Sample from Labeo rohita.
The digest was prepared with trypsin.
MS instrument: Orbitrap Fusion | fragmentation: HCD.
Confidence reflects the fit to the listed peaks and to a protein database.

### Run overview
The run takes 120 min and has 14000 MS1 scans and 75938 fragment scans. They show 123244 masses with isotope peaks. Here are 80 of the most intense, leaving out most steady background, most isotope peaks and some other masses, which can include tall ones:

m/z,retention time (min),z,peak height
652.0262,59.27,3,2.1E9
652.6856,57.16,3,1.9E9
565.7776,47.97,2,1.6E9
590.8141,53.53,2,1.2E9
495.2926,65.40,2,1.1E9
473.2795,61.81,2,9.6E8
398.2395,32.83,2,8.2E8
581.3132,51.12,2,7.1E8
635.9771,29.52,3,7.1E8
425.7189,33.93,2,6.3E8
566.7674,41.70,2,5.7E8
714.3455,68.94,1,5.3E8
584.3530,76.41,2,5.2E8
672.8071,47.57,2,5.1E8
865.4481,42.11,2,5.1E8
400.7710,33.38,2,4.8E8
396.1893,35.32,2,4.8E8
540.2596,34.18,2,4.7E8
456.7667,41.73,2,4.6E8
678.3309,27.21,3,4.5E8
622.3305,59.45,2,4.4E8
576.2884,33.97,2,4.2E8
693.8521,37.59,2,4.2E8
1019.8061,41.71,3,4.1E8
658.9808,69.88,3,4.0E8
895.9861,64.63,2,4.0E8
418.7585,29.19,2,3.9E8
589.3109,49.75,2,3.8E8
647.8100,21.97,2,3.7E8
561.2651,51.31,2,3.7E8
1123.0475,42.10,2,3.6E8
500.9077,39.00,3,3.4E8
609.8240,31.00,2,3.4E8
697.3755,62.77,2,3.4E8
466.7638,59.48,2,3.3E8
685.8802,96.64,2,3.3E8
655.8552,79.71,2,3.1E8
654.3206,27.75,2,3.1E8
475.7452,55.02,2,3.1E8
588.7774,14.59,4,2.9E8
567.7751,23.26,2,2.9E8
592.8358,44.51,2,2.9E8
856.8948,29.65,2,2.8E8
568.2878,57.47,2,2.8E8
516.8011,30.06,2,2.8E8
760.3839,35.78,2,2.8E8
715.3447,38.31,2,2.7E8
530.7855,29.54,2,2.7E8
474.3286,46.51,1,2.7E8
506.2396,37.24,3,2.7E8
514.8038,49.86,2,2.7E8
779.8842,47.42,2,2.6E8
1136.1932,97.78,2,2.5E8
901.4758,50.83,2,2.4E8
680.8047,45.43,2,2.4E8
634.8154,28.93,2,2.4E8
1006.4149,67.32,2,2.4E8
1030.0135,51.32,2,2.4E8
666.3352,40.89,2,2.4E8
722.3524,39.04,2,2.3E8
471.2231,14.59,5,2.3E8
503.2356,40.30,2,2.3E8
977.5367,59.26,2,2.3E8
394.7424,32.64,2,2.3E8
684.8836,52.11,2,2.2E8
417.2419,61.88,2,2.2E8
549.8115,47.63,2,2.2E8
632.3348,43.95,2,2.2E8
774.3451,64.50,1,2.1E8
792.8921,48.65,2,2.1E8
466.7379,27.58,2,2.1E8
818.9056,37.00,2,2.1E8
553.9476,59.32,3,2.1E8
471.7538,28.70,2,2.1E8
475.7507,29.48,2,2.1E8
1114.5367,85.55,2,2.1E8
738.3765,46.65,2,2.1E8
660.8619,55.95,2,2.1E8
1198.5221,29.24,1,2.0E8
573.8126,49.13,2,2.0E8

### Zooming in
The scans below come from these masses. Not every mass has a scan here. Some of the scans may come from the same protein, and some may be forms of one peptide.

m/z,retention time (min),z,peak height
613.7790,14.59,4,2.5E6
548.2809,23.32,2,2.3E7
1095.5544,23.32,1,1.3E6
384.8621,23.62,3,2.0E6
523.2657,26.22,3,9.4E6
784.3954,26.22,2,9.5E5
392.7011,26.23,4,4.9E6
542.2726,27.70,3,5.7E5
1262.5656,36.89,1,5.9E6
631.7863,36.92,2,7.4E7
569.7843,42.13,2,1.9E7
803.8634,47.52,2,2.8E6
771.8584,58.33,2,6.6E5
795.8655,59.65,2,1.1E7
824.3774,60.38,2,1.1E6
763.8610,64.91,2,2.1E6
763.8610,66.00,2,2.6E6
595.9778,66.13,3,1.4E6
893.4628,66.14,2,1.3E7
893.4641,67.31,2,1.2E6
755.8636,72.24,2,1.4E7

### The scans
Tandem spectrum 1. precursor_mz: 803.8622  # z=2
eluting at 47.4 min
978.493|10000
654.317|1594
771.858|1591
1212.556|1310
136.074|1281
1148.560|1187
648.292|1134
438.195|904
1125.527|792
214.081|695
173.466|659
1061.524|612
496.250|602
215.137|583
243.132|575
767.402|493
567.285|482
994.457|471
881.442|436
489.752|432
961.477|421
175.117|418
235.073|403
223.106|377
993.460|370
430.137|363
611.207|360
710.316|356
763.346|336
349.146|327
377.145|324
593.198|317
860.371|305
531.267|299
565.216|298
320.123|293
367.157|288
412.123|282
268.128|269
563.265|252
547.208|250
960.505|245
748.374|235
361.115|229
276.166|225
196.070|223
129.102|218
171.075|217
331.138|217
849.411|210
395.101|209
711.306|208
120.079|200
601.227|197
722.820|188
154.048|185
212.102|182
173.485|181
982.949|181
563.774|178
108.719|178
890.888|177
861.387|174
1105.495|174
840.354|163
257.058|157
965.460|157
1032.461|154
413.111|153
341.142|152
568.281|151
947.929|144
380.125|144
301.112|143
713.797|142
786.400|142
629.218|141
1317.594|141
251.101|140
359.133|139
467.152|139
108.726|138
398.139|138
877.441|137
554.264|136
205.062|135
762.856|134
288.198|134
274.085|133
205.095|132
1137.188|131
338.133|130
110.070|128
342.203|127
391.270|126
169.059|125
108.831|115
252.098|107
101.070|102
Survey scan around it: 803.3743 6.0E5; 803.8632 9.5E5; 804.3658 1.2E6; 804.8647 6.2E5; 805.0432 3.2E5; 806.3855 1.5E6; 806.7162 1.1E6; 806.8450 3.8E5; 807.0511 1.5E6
Labelled peaks:
175.117 → y1 +R
276.166 → y2 +T
496.250 → y4 +GY
567.285 → y5 +A
654.317 → y6 +S
767.402 → y7 +L
881.442 → y8 +N
978.493 → y9 +P
489.752 → y9++
1125.527 → y10 +M[Oxidation]
563.265 → y10++
1212.556 → y11 +S
629.218 → b6
961.477 → y9-NH3
1061.524 → y10-CH4SO
531.267 → y10-CH4SO++
554.264 → y10-H2O++
1148.560 → y11-CH4SO
722.820 → y13-H2O++
214.081 → b3-H2O
377.145 → b4-H2O
611.207 → b6-H2O
601.227 → a6
771.858 → precursor-CH4SO++
212.102 → internal-PN
223.106 → internal-SY-CO
235.073 → internal-SM[Oxidation]
251.101 → internal-SY
320.123 → internal-SSY-H2O
338.133 → internal-SSY
359.133 → internal-M[Oxidation]PN
136.074 → imm. Y
Candidate peptides:
* GSSYSM[Oxidation]PNLSAGYTR (99%)

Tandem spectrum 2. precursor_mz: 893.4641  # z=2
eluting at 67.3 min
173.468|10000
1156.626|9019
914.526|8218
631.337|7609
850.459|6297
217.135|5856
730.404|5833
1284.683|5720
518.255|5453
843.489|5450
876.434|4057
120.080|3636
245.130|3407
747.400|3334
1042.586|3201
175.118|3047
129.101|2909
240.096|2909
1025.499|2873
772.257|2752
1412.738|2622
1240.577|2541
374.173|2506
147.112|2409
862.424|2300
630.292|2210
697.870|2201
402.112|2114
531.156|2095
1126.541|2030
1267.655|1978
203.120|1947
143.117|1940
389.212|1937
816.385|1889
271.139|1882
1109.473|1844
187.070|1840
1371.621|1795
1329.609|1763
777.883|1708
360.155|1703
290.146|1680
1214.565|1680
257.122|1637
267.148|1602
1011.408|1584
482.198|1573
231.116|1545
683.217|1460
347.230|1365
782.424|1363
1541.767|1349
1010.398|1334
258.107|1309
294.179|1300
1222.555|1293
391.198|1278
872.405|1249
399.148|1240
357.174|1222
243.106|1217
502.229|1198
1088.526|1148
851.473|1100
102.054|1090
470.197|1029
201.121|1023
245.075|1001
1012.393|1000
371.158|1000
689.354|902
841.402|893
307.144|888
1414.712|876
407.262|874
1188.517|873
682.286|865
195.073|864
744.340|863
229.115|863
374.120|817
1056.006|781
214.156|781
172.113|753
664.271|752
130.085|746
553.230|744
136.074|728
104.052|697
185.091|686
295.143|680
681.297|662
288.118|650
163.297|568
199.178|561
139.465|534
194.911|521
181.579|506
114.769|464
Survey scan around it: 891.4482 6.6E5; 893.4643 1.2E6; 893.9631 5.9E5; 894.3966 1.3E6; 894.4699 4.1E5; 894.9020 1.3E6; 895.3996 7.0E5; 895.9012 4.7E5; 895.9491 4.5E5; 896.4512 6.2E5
Labelled peaks:
175.118 → y1 +R
290.146 → y2 +D
389.212 → y3 +V
518.255 → y4 +E
631.337 → y5 +I
730.404 → y6 +V
843.489 → y7 +L
914.526 → y8 +A
1042.586 → y9 +Q
1156.626 → y10 +N
1284.683 → y11 +Q
1412.738 → y12 +Q
1541.767 → y13 +E
245.130 → b2 +ML
374.173 → b3 +E
502.229 → b4 +Q
630.292 → b5 +Q
744.340 → b6 +N
1267.655 → y11-NH3
697.870 → y12-H2O++
217.135 → a2
201.121 → internal-EV-CO
229.115 → internal-EV
240.096 → internal-EQ-H2O
243.106 → internal-QN
257.122 → internal-QQ
258.107 → internal-EQ
102.054 → imm. E
104.052 → imm. M
Candidate peptides:
* MLEQQNQALVIEVDR (99%)

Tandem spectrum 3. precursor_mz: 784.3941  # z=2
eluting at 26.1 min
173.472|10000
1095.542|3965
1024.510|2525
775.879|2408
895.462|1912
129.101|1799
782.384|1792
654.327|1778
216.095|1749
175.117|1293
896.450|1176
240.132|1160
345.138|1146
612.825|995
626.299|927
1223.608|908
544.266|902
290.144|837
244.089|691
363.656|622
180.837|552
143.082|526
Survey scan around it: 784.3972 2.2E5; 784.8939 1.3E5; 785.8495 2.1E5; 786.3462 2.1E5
Labelled peaks:
175.117 → y1 +R
290.144 → y2 +D
654.327 → y5 +HLN
782.384 → y6 +Q
895.462 → y7 +L
1024.510 → y8 +E
1095.542 → y9 +A
216.095 → b2 +TN
345.138 → b3 +E
544.266 → b5 +KA
896.450 → b8-H2O
775.879 → precursor-NH3++
244.089 → internal-NE
Candidate peptides:
* TNEKAELQHLNDR (99%)

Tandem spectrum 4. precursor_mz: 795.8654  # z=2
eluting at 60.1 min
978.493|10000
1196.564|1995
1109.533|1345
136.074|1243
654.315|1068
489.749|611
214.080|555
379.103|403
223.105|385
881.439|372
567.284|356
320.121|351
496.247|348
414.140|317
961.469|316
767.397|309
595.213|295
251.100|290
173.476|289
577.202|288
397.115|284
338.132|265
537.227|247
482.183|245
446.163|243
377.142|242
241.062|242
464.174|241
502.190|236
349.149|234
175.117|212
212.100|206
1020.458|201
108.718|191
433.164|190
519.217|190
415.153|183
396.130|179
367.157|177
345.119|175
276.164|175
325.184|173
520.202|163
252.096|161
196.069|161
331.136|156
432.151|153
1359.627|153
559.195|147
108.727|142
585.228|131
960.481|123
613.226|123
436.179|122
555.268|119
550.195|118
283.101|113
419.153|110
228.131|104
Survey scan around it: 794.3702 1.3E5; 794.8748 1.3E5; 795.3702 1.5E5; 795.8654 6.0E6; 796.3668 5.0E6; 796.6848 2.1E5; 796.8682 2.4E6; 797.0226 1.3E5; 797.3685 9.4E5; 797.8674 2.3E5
Against scan 1, this peptide measures about 15.99 Da lighter. Shared peaks include that scan's y2, y4, y5, y6, y7, y8, y9 and y9++. Moved by the same mass, divided by the ion's charge: scan 1's b6 to 613.226, y10 to 1109.533, y10++ to 555.268, y11 to 1196.564.
Labelled peaks:
175.117 → y1 +R
276.164 → y2 +T
496.247 → y4 +GY
567.284 → y5 +A
654.315 → y6 +S
767.397 → y7 +L
881.439 → y8 +N
978.493 → y9 +P
489.749 → y9++
1109.533 → y10 +M
555.268 → y10++
1196.564 → y11 +S
1359.627 → y12 +Y
482.183 → b5
613.226 → b6 +M
960.481 → y9-H2O
961.469 → y9-NH3
214.080 → b3-H2O
377.142 → b4-H2O
464.174 → b5-H2O
595.213 → b6-H2O
585.228 → a6
212.100 → internal-PN
223.105 → internal-SY-CO
228.131 → internal-NL
251.100 → internal-SY
320.121 → internal-SSY-H2O
325.184 → internal-PNL
338.132 → internal-SSY
136.074 → imm. Y
Candidate peptides:
* GSSYSMPNLSAGYTR (99%)

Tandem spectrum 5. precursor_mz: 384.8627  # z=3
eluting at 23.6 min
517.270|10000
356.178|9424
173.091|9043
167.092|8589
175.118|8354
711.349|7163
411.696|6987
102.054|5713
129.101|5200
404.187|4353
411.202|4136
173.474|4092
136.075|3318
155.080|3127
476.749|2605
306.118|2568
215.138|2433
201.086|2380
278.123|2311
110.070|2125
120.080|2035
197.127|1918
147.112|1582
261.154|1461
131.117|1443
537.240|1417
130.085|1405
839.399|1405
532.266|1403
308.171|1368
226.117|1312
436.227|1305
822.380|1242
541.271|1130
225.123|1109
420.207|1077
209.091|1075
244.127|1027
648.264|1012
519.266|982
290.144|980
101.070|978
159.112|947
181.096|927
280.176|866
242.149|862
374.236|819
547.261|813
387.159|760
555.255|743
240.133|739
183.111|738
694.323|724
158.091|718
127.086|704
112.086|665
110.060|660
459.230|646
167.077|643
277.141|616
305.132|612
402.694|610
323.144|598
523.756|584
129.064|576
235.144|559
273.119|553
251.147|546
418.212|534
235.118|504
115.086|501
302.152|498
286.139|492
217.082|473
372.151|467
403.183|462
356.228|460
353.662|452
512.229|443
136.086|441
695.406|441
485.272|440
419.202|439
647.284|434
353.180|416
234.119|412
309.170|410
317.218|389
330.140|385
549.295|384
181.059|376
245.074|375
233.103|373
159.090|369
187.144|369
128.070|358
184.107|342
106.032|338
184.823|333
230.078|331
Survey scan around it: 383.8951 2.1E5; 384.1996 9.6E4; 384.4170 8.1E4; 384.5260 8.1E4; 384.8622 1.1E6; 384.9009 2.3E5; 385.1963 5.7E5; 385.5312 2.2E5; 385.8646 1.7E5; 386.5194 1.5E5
Labelled peaks:
175.118 → y1 +R
290.144 → y2 +D
404.187 → y3 +N
517.270 → y4 +L
711.349 → y5 +H[Carbamidomethyl]
356.178 → y5++
839.399 → y6 +Q
420.207 → y6++
476.749 → y7++ +L
541.271 → y8++ +E
201.086 → b2 +AE
158.091 → y1-NH3
273.119 → y2-NH3
387.159 → y3-NH3
694.323 → y5-NH3
822.380 → y6-NH3
411.202 → y6-H2O++
411.696 → y6-NH3++
532.266 → y8-H2O++
173.091 → a2
230.078 → internal-ND
242.149 → internal-LQ
280.176 → internal-H[Carbamidomethyl]L-CO
308.171 → internal-H[Carbamidomethyl]L
323.144 → internal-QH[Carbamidomethyl]
436.227 → internal-LQH[Carbamidomethyl]
537.240 → internal-H[Carbamidomethyl]LND
101.070 → imm. Q
102.054 → imm. E
110.070 → imm. H
112.086 → imm. R-NH3
Candidate peptides:
* AELQH[Carbamidomethyl]LNDR (90%)

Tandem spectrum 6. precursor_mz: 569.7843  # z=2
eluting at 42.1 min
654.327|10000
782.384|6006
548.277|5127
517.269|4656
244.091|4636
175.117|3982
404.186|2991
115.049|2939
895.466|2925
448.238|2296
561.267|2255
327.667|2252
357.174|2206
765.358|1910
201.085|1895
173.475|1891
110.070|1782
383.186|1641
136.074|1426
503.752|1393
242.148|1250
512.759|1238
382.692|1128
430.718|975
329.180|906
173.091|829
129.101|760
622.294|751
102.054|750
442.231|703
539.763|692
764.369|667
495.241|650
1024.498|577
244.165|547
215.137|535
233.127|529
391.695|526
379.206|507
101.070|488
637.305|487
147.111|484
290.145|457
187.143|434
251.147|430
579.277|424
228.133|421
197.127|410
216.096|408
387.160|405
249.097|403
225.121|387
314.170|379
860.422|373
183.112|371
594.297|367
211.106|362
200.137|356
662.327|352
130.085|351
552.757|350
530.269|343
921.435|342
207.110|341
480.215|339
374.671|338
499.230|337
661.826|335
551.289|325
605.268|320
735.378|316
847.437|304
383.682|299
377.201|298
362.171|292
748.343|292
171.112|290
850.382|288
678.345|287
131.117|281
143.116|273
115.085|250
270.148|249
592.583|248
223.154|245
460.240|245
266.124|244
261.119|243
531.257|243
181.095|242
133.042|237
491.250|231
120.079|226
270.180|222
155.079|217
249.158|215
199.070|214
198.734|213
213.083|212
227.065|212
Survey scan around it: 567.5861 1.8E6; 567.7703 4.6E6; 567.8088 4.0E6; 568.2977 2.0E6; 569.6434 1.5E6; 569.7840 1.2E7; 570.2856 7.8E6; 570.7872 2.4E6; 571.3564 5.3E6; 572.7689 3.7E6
Against scan 5, the neutral mass is about 14.01 Da lighter. Recurring here: that scan's y1, y2, y3 and y4.
Labelled peaks:
175.117 → y1 +R
290.145 → y2 +D
404.186 → y3 +N
517.269 → y4 +L
654.327 → y5 +H
327.667 → y5++
782.384 → y6 +Q
391.695 → y6++
895.466 → y7 +L
448.238 → y7++
512.759 → y8++ +E
115.049 → b1 +[Carbamyl]-A
244.091 → b2 +E
357.174 → b3 +L
622.294 → b5 +QH
735.378 → b6 +L
387.160 → y3-NH3
637.305 → y5-NH3
764.369 → y6-H2O
765.358 → y6-NH3
382.692 → y6-H2O++
383.186 → y6-NH3++
503.752 → y8-H2O++
605.268 → b5-NH3
216.096 → a2
329.180 → a3
594.297 → a5
561.267 → precursor-NH3++
200.137 → internal-LN-CO
223.154 → internal-HL-CO
228.133 → internal-LN
242.148 → internal-LQ
251.147 → internal-HL
266.124 → internal-QH
379.206 → internal-LQH
480.215 → internal-HLND
101.070 → imm. Q
102.054 → imm. E
110.070 → imm. H
Candidate peptides:
* [Carbamyl]-AELQHLNDR (90%)

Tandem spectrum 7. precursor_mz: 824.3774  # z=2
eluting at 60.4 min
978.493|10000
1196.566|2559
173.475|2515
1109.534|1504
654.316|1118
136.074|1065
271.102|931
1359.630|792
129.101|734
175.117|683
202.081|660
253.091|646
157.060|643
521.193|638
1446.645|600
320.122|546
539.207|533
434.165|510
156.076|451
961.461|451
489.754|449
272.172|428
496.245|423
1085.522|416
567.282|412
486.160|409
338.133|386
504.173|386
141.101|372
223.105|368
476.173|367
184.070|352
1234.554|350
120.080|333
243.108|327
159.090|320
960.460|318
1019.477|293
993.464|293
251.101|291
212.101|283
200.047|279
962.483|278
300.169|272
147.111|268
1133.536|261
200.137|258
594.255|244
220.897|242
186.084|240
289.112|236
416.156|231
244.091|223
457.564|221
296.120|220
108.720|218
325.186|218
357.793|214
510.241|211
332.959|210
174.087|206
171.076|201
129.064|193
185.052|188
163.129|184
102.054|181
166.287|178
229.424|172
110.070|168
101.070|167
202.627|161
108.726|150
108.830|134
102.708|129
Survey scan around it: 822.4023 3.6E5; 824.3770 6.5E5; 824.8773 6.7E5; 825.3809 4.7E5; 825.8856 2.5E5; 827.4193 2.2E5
Against scan 4, this peptide measures about 57.02 Da heavier. Recurring here: that scan's y4, y5, y6, y9, y9++, y10, y11 and y12. Moved by the same mass: scan 4's b5 to 539.207.
Labelled peaks:
175.117 → y1 +R
496.245 → y4 +GYT
567.282 → y5 +A
654.316 → y6 +S
978.493 → y9 +PNL
489.754 → y9++
1109.534 → y10 +M
1196.566 → y11 +S
1359.630 → y12 +Y
1446.645 → y13 +S
202.081 → b2 +[Carbamidomethyl]-GS
289.112 → b3 +S
539.207 → b5 +YS
961.461 → y9-NH3
184.070 → b2-H2O
271.102 → b3-H2O
434.165 → b4-H2O
521.193 → b5-H2O
174.087 → a2
101.070 → internal-AG-CO
129.064 → internal-AG
212.101 → internal-PN
223.105 → internal-SY-CO
251.101 → internal-SY
320.122 → internal-SSY-H2O
325.186 → internal-PNL
338.133 → internal-SSY
136.074 → imm. Y
Candidate peptides:
* [Carbamidomethyl]-GSSYSMPNLSAGYTR (70%)

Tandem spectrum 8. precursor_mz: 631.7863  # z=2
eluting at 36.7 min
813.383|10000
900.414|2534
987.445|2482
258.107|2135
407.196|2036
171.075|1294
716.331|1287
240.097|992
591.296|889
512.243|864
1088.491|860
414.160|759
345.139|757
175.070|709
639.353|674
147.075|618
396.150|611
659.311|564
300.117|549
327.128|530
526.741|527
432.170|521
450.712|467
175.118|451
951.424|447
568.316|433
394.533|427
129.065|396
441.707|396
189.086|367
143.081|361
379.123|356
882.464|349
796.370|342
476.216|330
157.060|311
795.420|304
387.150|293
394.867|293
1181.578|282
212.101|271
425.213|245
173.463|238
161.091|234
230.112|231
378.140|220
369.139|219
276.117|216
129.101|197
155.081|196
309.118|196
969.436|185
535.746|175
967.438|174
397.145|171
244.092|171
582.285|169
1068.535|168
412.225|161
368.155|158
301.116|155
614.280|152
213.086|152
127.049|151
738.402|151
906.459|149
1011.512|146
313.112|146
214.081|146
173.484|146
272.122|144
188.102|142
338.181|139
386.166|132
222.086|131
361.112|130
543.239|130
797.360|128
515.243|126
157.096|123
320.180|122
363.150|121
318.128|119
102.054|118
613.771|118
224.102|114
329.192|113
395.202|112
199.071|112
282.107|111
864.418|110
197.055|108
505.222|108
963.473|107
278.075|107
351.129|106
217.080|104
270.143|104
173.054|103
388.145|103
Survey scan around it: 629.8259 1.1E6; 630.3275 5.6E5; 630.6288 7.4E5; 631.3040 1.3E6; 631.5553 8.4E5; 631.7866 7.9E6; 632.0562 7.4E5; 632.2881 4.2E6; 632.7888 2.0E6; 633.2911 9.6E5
Labelled peaks:
175.118 → y1 +R
338.181 → y2 +Y
425.213 → y3 +S
512.243 → y4 +S
659.311 → y5 +F
716.331 → y6 +G
813.383 → y7 +P
407.196 → y7++
900.414 → y8 +S
450.712 → y8++
987.445 → y9 +S
1088.491 → y10 +T
175.070 → b2 +SS
276.117 → b3 +T
363.150 → b4 +S
441.707 → y8-H2O++
969.436 → y9-H2O
535.746 → y10-H2O++
157.060 → b2-H2O
258.107 → b3-H2O
345.139 → b4-H2O
432.170 → b5-H2O
147.075 → a2
155.081 → internal-PG
161.091 → internal-ST-CO
171.075 → internal-ST-H2O
189.086 → internal-ST
272.122 → internal-SSP
Candidate peptides:
* SSTSSPGFSSYR (99%)

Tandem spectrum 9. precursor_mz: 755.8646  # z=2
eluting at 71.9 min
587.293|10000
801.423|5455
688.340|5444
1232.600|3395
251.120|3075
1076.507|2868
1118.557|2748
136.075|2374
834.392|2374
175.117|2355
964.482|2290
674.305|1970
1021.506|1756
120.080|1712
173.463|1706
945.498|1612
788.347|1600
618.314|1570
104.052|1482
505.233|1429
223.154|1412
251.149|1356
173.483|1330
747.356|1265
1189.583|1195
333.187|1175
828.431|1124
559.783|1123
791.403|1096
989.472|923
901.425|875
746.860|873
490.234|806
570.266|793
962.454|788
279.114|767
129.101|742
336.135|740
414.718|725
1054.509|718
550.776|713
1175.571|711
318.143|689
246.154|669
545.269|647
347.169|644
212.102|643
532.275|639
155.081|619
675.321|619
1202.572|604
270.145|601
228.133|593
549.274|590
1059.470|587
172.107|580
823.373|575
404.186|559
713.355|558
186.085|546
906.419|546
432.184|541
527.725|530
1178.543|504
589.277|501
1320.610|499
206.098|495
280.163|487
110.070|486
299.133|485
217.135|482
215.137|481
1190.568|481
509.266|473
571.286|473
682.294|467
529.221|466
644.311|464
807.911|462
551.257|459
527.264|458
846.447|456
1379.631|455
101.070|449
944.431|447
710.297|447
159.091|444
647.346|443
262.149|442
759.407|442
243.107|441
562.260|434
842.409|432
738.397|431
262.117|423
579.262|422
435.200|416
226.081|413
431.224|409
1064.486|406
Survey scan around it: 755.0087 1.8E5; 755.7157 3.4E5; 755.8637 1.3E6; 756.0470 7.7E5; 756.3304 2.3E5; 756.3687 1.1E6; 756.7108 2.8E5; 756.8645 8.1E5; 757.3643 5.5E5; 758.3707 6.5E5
Labelled peaks:
175.117 → y1 +R
262.149 → y2 +S
587.293 → y5 +PPM
688.340 → y6 +T
801.423 → y7 +L
964.482 → y8 +Y
1021.506 → y9 +G
1118.557 → y10 +P
559.783 → y10++
1175.571 → y11 +G
1232.600 → y12 +G
279.114 → b2 +MF
336.135 → b3 +G
710.297 → b7
823.373 → b8 +L
570.266 → y5-NH3
550.776 → y10-H2O++
529.221 → b6-H2O
906.419 → b9-H2O
251.120 → a2
682.294 → a7
155.081 → internal-GP
212.102 → internal-GGP
215.137 → internal-LT
262.117 → internal-FGG
318.143 → internal-PGY
431.224 → internal-PGYL
532.275 → internal-PGYLT
104.052 → imm. M
120.080 → imm. F
136.075 → imm. Y
Candidate peptides:
* MFGGPGYLTPPMSR (99%)

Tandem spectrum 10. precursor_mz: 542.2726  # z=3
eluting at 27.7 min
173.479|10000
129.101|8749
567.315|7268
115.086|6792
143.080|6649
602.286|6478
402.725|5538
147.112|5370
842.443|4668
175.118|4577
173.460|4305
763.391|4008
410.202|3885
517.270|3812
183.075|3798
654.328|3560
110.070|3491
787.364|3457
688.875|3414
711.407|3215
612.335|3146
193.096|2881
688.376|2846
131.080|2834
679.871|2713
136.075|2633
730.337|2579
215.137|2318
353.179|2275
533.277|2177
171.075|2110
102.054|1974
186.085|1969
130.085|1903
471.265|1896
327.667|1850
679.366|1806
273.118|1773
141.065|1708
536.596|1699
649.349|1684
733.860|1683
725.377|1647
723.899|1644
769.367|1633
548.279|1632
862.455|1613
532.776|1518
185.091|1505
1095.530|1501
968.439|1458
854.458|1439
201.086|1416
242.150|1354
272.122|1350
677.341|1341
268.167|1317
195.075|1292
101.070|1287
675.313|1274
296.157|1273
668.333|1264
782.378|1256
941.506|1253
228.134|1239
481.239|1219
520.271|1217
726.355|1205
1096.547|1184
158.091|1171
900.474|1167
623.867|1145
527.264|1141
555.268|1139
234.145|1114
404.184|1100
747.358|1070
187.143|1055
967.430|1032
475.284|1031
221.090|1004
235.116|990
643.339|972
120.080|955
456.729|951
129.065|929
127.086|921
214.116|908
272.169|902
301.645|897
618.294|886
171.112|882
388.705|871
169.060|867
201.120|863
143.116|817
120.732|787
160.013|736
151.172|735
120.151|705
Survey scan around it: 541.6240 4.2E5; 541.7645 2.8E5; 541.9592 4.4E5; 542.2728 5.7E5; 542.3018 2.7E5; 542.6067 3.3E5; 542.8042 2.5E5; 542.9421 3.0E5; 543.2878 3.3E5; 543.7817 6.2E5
Compared with scan 3, this peptide measures about 57.02 Da heavier. Shared peaks include scan 3's y1, y5, y6 and y9. Shifted by that mass: that scan's b2 to 273.118.
Labelled peaks:
175.118 → y1 +R
404.184 → y3 +ND
517.270 → y4 +L
654.328 → y5 +H
327.667 → y5++
782.378 → y6 +Q
1095.530 → y9 +AEL
548.279 → y9++
612.335 → y10++ +K
733.860 → y12++ +NE
273.118 → b2 +[Carbamidomethyl]-TN
730.337 → b6
668.333 → b11++
158.091 → y1-NH3
131.080 → a1
536.596 → precursor-NH3+++
101.070 → imm. Q
102.054 → imm. E
110.070 → imm. H
Candidate peptides:
* [Carbamidomethyl]-TNEKAELQHLNDR (85%)

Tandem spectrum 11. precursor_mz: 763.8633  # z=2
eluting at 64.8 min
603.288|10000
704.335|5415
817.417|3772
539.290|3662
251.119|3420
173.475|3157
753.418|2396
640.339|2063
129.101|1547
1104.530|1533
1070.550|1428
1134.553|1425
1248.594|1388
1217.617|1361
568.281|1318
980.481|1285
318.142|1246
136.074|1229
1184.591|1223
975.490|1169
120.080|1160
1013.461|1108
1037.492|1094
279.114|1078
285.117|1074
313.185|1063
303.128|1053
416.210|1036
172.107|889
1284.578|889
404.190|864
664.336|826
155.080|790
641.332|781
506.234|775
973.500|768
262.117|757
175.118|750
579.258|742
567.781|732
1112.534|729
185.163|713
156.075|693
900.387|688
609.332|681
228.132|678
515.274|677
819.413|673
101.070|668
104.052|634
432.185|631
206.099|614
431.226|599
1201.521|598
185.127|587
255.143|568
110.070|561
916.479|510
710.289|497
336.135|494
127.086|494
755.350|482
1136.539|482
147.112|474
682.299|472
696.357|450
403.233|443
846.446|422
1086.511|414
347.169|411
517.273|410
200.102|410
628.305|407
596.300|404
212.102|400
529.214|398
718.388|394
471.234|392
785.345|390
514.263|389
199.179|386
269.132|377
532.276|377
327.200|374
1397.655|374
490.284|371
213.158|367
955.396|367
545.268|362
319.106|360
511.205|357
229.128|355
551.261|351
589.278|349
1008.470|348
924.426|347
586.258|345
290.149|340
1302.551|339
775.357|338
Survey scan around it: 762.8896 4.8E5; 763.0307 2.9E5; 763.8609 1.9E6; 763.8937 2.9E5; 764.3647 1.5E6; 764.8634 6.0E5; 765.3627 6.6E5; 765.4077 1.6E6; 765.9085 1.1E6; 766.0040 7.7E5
Against scan 9, the neutral mass is about 16.00 Da heavier. The peaks in common include scan 9's b2, b3, b7 and y1. Shifted by that mass: that scan's y5 to 603.288, y6 to 704.335, y7 to 817.417, y8 to 980.481, y9 to 1037.492.
Labelled peaks:
175.118 → y1 +R
506.234 → y4 +PM[Oxidation]S
603.288 → y5 +P
704.335 → y6 +T
817.417 → y7 +L
980.481 → y8 +Y
1037.492 → y9 +G
1134.553 → y10 +P
567.781 → y10++
1248.594 → y12 +GG
279.114 → b2 +MF
336.135 → b3 +G
710.289 → b7
924.426 → b9 +LT
539.290 → y5-CH4SO
586.258 → y5-NH3
640.339 → y6-CH4SO
753.418 → y7-CH4SO
916.479 → y8-CH4SO
973.500 → y9-CH4SO
1070.550 → y10-CH4SO
1184.591 → y12-CH4SO
529.214 → b6-H2O
251.119 → a2
682.299 → a7
212.102 → internal-GGP
262.117 → internal-FGG
318.142 → internal-PGY
431.226 → internal-PGYL
532.276 → internal-PGYLT
104.052 → imm. M
120.080 → imm. F
136.074 → imm. Y
Candidate peptides:
* MFGGPGYLTPPM[Oxidation]SR (99%)

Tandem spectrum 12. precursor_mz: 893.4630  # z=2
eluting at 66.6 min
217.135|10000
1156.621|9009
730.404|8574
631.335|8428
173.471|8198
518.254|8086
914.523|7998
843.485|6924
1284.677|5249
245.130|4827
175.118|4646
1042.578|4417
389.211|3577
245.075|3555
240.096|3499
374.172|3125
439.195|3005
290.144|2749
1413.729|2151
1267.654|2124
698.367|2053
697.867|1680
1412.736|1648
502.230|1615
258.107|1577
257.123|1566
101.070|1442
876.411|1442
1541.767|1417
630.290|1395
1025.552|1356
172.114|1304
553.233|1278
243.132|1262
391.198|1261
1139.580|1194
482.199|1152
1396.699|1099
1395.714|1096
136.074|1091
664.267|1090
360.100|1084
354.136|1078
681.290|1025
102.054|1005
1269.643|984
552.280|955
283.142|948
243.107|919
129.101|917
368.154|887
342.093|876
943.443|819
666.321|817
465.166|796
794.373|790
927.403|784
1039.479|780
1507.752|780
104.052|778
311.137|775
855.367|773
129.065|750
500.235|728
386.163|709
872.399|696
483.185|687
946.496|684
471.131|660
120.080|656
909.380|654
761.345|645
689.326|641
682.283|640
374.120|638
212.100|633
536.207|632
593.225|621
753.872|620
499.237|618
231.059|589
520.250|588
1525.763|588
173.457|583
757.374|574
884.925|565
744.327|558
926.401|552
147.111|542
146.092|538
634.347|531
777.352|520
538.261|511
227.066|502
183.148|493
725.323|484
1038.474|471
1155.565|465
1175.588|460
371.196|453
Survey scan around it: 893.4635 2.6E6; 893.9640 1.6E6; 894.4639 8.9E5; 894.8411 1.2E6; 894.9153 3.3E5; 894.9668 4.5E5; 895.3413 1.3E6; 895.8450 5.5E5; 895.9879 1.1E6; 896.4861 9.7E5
The same precursor as scan 2. Recurring here: that scan's y6, y7, y8, y9, y10, y11, y12 and y13.
Labelled peaks:
175.118 → y1 +R
290.144 → y2 +D
389.211 → y3 +V
518.254 → y4 +E
631.335 → y5 +I
730.404 → y6 +V
843.485 → y7 +L
914.523 → y8 +A
1042.578 → y9 +Q
1156.621 → y10 +N
1284.677 → y11 +Q
1412.736 → y12 +Q
1541.767 → y13 +E
245.130 → b2 +ML
374.172 → b3 +E
502.230 → b4 +Q
630.290 → b5 +Q
744.327 → b6 +N
872.399 → b7 +Q
1155.565 → b10 +ALV
371.196 → y3-H2O
500.235 → y4-H2O
1025.552 → y9-NH3
1267.654 → y11-NH3
1395.714 → y12-NH3
697.867 → y12-H2O++
698.367 → y12-NH3++
855.367 → b7-NH3
926.401 → b8-NH3
1039.479 → b9-NH3
217.135 → a2
240.096 → internal-EQ-H2O
243.107 → internal-QN
243.132 → internal-LE
257.123 → internal-QQ
258.107 → internal-EQ
368.154 → internal-EQQ-H2O
386.163 → internal-EQQ
101.070 → imm. Q
102.054 → imm. E
104.052 → imm. M
1413.729 → y12 isotope
Candidate peptides:
* MLEQQNQALVIEVDR (99%)

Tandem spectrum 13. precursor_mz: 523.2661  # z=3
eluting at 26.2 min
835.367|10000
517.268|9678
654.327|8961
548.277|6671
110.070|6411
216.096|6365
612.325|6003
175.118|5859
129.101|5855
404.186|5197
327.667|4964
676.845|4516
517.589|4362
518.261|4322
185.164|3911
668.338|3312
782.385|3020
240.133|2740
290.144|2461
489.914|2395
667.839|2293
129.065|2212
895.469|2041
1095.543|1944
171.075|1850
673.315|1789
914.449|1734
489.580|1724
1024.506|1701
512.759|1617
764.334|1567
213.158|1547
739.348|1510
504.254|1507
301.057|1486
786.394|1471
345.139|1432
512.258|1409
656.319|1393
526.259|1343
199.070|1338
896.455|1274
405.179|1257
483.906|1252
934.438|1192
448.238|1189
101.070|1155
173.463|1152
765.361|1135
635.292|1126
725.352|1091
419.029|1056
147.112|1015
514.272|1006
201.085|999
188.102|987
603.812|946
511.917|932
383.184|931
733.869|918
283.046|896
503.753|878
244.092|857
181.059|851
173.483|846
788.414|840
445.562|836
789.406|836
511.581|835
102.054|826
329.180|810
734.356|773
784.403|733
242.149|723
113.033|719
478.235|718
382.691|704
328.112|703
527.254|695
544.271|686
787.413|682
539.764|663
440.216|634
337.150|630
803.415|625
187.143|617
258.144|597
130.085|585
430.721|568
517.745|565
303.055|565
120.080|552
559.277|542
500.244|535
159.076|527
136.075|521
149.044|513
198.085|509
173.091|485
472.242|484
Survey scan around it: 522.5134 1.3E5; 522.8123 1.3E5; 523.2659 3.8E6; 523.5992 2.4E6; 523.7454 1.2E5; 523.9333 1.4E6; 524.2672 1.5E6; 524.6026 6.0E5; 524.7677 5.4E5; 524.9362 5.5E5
Same neutral mass as scan 3, at another charge and at about the same time. Recurring here: that scan's b5, y1, y2, y5, y6, y7, y8 and y9.
Labelled peaks:
175.118 → y1 +R
290.144 → y2 +D
404.186 → y3 +N
517.268 → y4 +L
654.327 → y5 +H
327.667 → y5++
782.385 → y6 +Q
895.469 → y7 +L
448.238 → y7++
1024.506 → y8 +E
512.759 → y8++
1095.543 → y9 +A
548.277 → y9++
612.325 → y10++ +K
676.845 → y11++ +E
733.869 → y12++ +N
489.580 → y12+++
216.096 → b2 +TN
345.139 → b3 +E
544.271 → b5 +KA
673.315 → b6 +E
786.394 → b7 +L
914.449 → b8 +Q
526.259 → b9++ +H
500.244 → y4-NH3
765.361 → y6-NH3
382.691 → y6-H2O++
383.184 → y6-NH3++
503.753 → y8-H2O++
539.764 → y9-NH3++
603.812 → y10-NH3++
667.839 → y11-H2O++
668.338 → y11-NH3++
725.352 → y12-NH3++
198.085 → b2-H2O
199.070 → b2-NH3
328.112 → b3-NH3
517.745 → b9-NH3++
188.102 → a2
517.589 → precursor-NH3+++
173.091 → internal-AE-CO
201.085 → internal-AE
240.133 → internal-EK-H2O
242.149 → internal-LQ
244.092 → internal-NE
258.144 → internal-EK
329.180 → internal-EKA
101.070 → imm. Q
102.054 → imm. E
110.070 → imm. H
489.914 → y12+++ isotope
Candidate peptides:
* TNEKAELQHLNDR (99%)

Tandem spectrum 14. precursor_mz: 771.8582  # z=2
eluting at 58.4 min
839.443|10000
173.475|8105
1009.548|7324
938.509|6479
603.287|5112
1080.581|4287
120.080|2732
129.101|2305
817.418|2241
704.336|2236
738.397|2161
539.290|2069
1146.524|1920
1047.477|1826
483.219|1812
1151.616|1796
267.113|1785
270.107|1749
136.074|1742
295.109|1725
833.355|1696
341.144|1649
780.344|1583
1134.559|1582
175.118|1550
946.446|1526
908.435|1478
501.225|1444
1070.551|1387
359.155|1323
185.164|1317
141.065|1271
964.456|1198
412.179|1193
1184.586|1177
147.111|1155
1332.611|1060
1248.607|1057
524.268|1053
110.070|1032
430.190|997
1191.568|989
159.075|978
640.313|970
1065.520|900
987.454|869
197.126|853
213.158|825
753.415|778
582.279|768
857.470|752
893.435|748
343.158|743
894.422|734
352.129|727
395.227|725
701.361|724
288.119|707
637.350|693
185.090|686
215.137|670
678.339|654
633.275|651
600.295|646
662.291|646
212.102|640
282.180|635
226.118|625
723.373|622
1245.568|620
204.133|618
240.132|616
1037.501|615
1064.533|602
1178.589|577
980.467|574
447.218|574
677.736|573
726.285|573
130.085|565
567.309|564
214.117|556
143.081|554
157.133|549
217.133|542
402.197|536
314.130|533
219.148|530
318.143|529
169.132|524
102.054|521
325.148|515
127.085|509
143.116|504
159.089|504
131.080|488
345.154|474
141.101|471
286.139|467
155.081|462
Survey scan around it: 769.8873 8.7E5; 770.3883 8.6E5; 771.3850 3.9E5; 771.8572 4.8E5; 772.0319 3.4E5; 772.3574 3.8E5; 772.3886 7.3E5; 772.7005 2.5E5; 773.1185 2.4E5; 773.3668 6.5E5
Compared with scan 11, this peptide measures about 15.99 Da heavier. Shared peaks include that scan's y1, y5, y6, y7, y9, y10 and y12. Shifted by that mass: scan 11's b2 to 295.109, b3 to 352.129, b7 to 726.285.
Labelled peaks:
175.118 → y1 +R
603.287 → y5
704.336 → y6 +T
817.418 → y7 +L
1037.501 → y9 +GY
1134.559 → y10 +P
1191.568 → y11 +G
1248.607 → y12 +G
295.109 → b2 +M[Oxidation]F
352.129 → b3 +G
726.285 → b7
539.290 → y5-CH4SO
753.415 → y7-CH4SO
1070.551 → y10-CH4SO
345.154 → b4-CH4SO
662.291 → b7-CH4SO
267.113 → a2
120.080 → imm. F
136.074 → imm. Y
Candidate peptides:
* M[Oxidation]FGGPGYLTPPM[Oxidation]SR (99%)

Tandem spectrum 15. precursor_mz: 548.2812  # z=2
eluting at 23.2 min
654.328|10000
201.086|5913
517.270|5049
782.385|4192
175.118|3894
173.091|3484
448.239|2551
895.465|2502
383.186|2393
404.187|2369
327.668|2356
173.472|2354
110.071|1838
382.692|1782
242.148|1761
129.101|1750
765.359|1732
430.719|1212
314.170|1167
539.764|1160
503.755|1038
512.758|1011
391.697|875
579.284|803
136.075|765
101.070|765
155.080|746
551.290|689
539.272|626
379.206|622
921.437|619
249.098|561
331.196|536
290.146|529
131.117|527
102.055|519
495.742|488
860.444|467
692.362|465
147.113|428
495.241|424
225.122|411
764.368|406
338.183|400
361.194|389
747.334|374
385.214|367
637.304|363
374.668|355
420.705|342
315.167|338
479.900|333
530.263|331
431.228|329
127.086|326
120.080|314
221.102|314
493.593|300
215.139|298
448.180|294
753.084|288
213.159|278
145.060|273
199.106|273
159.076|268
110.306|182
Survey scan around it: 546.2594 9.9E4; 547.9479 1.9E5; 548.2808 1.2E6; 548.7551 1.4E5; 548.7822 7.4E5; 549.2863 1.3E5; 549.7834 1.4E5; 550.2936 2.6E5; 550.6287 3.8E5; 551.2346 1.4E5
Relative to scan 5, this peptide measures about 57.02 Da lighter. The peaks in common include that scan's b2, y1, y2, y3 and y4. Moved by the same mass, divided by the ion's charge: scan 5's y5 to 654.328, y5++ to 327.668, y6 to 782.385, y6++ to 391.697, y7++ to 448.239.
Labelled peaks:
175.118 → y1 +R
290.146 → y2 +D
404.187 → y3 +N
517.270 → y4 +L
654.328 → y5 +H
327.668 → y5++
782.385 → y6 +Q
391.697 → y6++
895.465 → y7 +L
448.239 → y7++
512.758 → y8++ +E
201.086 → b2 +AE
314.170 → b3 +L
579.284 → b5 +QH
692.362 → b6 +L
921.437 → b8 +ND
637.304 → y5-NH3
765.359 → y6-NH3
382.692 → y6-H2O++
383.186 → y6-NH3++
503.755 → y8-H2O++
173.091 → a2
551.290 → a5
539.272 → precursor-H2O++
539.764 → precursor-NH3++
242.148 → internal-LQ
379.206 → internal-LQH
101.070 → imm. Q
102.055 → imm. E
110.071 → imm. H
Candidate peptides:
* AELQHLNDR (99%)

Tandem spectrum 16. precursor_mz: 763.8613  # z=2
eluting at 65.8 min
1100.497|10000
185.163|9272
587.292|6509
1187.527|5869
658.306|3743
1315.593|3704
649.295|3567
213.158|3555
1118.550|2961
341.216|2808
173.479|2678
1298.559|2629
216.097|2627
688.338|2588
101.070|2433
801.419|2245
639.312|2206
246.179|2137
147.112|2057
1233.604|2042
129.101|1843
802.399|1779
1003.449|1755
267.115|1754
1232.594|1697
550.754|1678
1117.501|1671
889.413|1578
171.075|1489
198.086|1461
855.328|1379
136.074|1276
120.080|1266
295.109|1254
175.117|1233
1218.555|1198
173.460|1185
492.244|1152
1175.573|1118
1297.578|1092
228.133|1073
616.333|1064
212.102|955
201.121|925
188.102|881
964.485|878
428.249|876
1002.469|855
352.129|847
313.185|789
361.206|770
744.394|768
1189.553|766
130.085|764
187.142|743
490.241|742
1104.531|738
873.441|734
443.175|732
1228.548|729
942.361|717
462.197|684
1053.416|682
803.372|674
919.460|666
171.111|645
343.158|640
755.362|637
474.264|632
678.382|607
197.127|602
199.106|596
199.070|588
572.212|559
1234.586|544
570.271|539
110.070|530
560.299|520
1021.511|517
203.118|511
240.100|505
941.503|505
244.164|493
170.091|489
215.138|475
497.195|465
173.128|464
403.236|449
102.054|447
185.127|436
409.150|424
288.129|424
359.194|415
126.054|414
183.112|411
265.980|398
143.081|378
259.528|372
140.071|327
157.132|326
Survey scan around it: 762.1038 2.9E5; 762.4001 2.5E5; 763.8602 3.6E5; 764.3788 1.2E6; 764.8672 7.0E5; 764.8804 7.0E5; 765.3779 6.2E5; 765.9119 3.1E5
Compared with scan 14, this peptide measures about 15.99 Da lighter. The peaks in common include scan 14's b2, b3 and y1. Moved by the same mass: that scan's y5 to 587.292, y6 to 688.338, y7 to 801.419, y9 to 1021.511, y10 to 1118.550.
Labelled peaks:
175.117 → y1 +R
490.241 → y4 +PMS
587.292 → y5 +P
688.338 → y6 +T
801.419 → y7 +L
964.485 → y8 +Y
1021.511 → y9 +G
1118.550 → y10 +P
1175.573 → y11 +G
1232.594 → y12 +G
295.109 → b2 +M[Oxidation]F
352.129 → b3 +G
409.150 → b4 +G
570.271 → y5-NH3
288.129 → b3-CH4SO
267.115 → a2
120.080 → imm. F
136.074 → imm. Y
1233.604 → y12 isotope
Candidate peptides:
* M[Oxidation]FGGPGYLTPPMSR (99%)

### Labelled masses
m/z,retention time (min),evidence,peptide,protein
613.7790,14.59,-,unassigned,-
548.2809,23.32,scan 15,AELQHLNDR,Desmin (A0ABQ8MKH9)
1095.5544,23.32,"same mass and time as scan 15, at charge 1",AELQHLNDR,Desmin (A0ABQ8MKH9)
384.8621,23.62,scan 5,AELQH[Carbamidomethyl]LNDR,Desmin (A0ABQ8MKH9)
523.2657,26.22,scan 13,TNEKAELQHLNDR,Desmin (A0ABQ8MKH9)
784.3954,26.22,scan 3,TNEKAELQHLNDR,Desmin (A0ABQ8MKH9)
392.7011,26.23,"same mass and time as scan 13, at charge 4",TNEKAELQHLNDR,Desmin (A0ABQ8MKH9)
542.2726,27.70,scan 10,[Carbamidomethyl]-TNEKAELQHLNDR,Desmin (A0ABQ8MKH9)
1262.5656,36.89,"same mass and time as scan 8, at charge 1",SSTSSPGFSSYR,Desmin (A0ABQ8MKH9)
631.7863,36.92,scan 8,SSTSSPGFSSYR,Desmin (A0ABQ8MKH9)
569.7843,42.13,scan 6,[Carbamyl]-AELQHLNDR,Desmin (A0ABQ8MKH9)
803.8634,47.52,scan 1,GSSYSM[Oxidation]PNLSAGYTR,Desmin (A0ABQ8MKH9)
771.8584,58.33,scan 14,M[Oxidation]FGGPGYLTPPM[Oxidation]SR,Desmin (A0ABQ8MKH9)
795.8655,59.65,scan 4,GSSYSMPNLSAGYTR,Desmin (A0ABQ8MKH9)
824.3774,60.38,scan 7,[Carbamidomethyl]-GSSYSMPNLSAGYTR (uncertain),"Desmin (A0ABQ8MKH9), if the peptide is right"
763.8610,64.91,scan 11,MFGGPGYLTPPM[Oxidation]SR,Desmin (A0ABQ8MKH9)
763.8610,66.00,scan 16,M[Oxidation]FGGPGYLTPPMSR,Desmin (A0ABQ8MKH9)
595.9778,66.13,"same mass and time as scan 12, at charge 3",MLEQQNQALVIEVDR,Desmin (A0ABQ8MKH9)
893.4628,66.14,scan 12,MLEQQNQALVIEVDR,Desmin (A0ABQ8MKH9)
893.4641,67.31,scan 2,MLEQQNQALVIEVDR,Desmin (A0ABQ8MKH9)
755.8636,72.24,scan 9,MFGGPGYLTPPMSR,Desmin (A0ABQ8MKH9)

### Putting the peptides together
- Scans 1, 2, 3, 4, 5, 6, 8, 9, 10, 11, 12, 13, 14, 15 and 16: 6 peptides of Desmin (H4Q32_011882, A0ABQ8MKH9). These scans cover residues 16-29, 55-81, 107-119 and 129-143 of its 504 residues. Scan 7 may belong here too.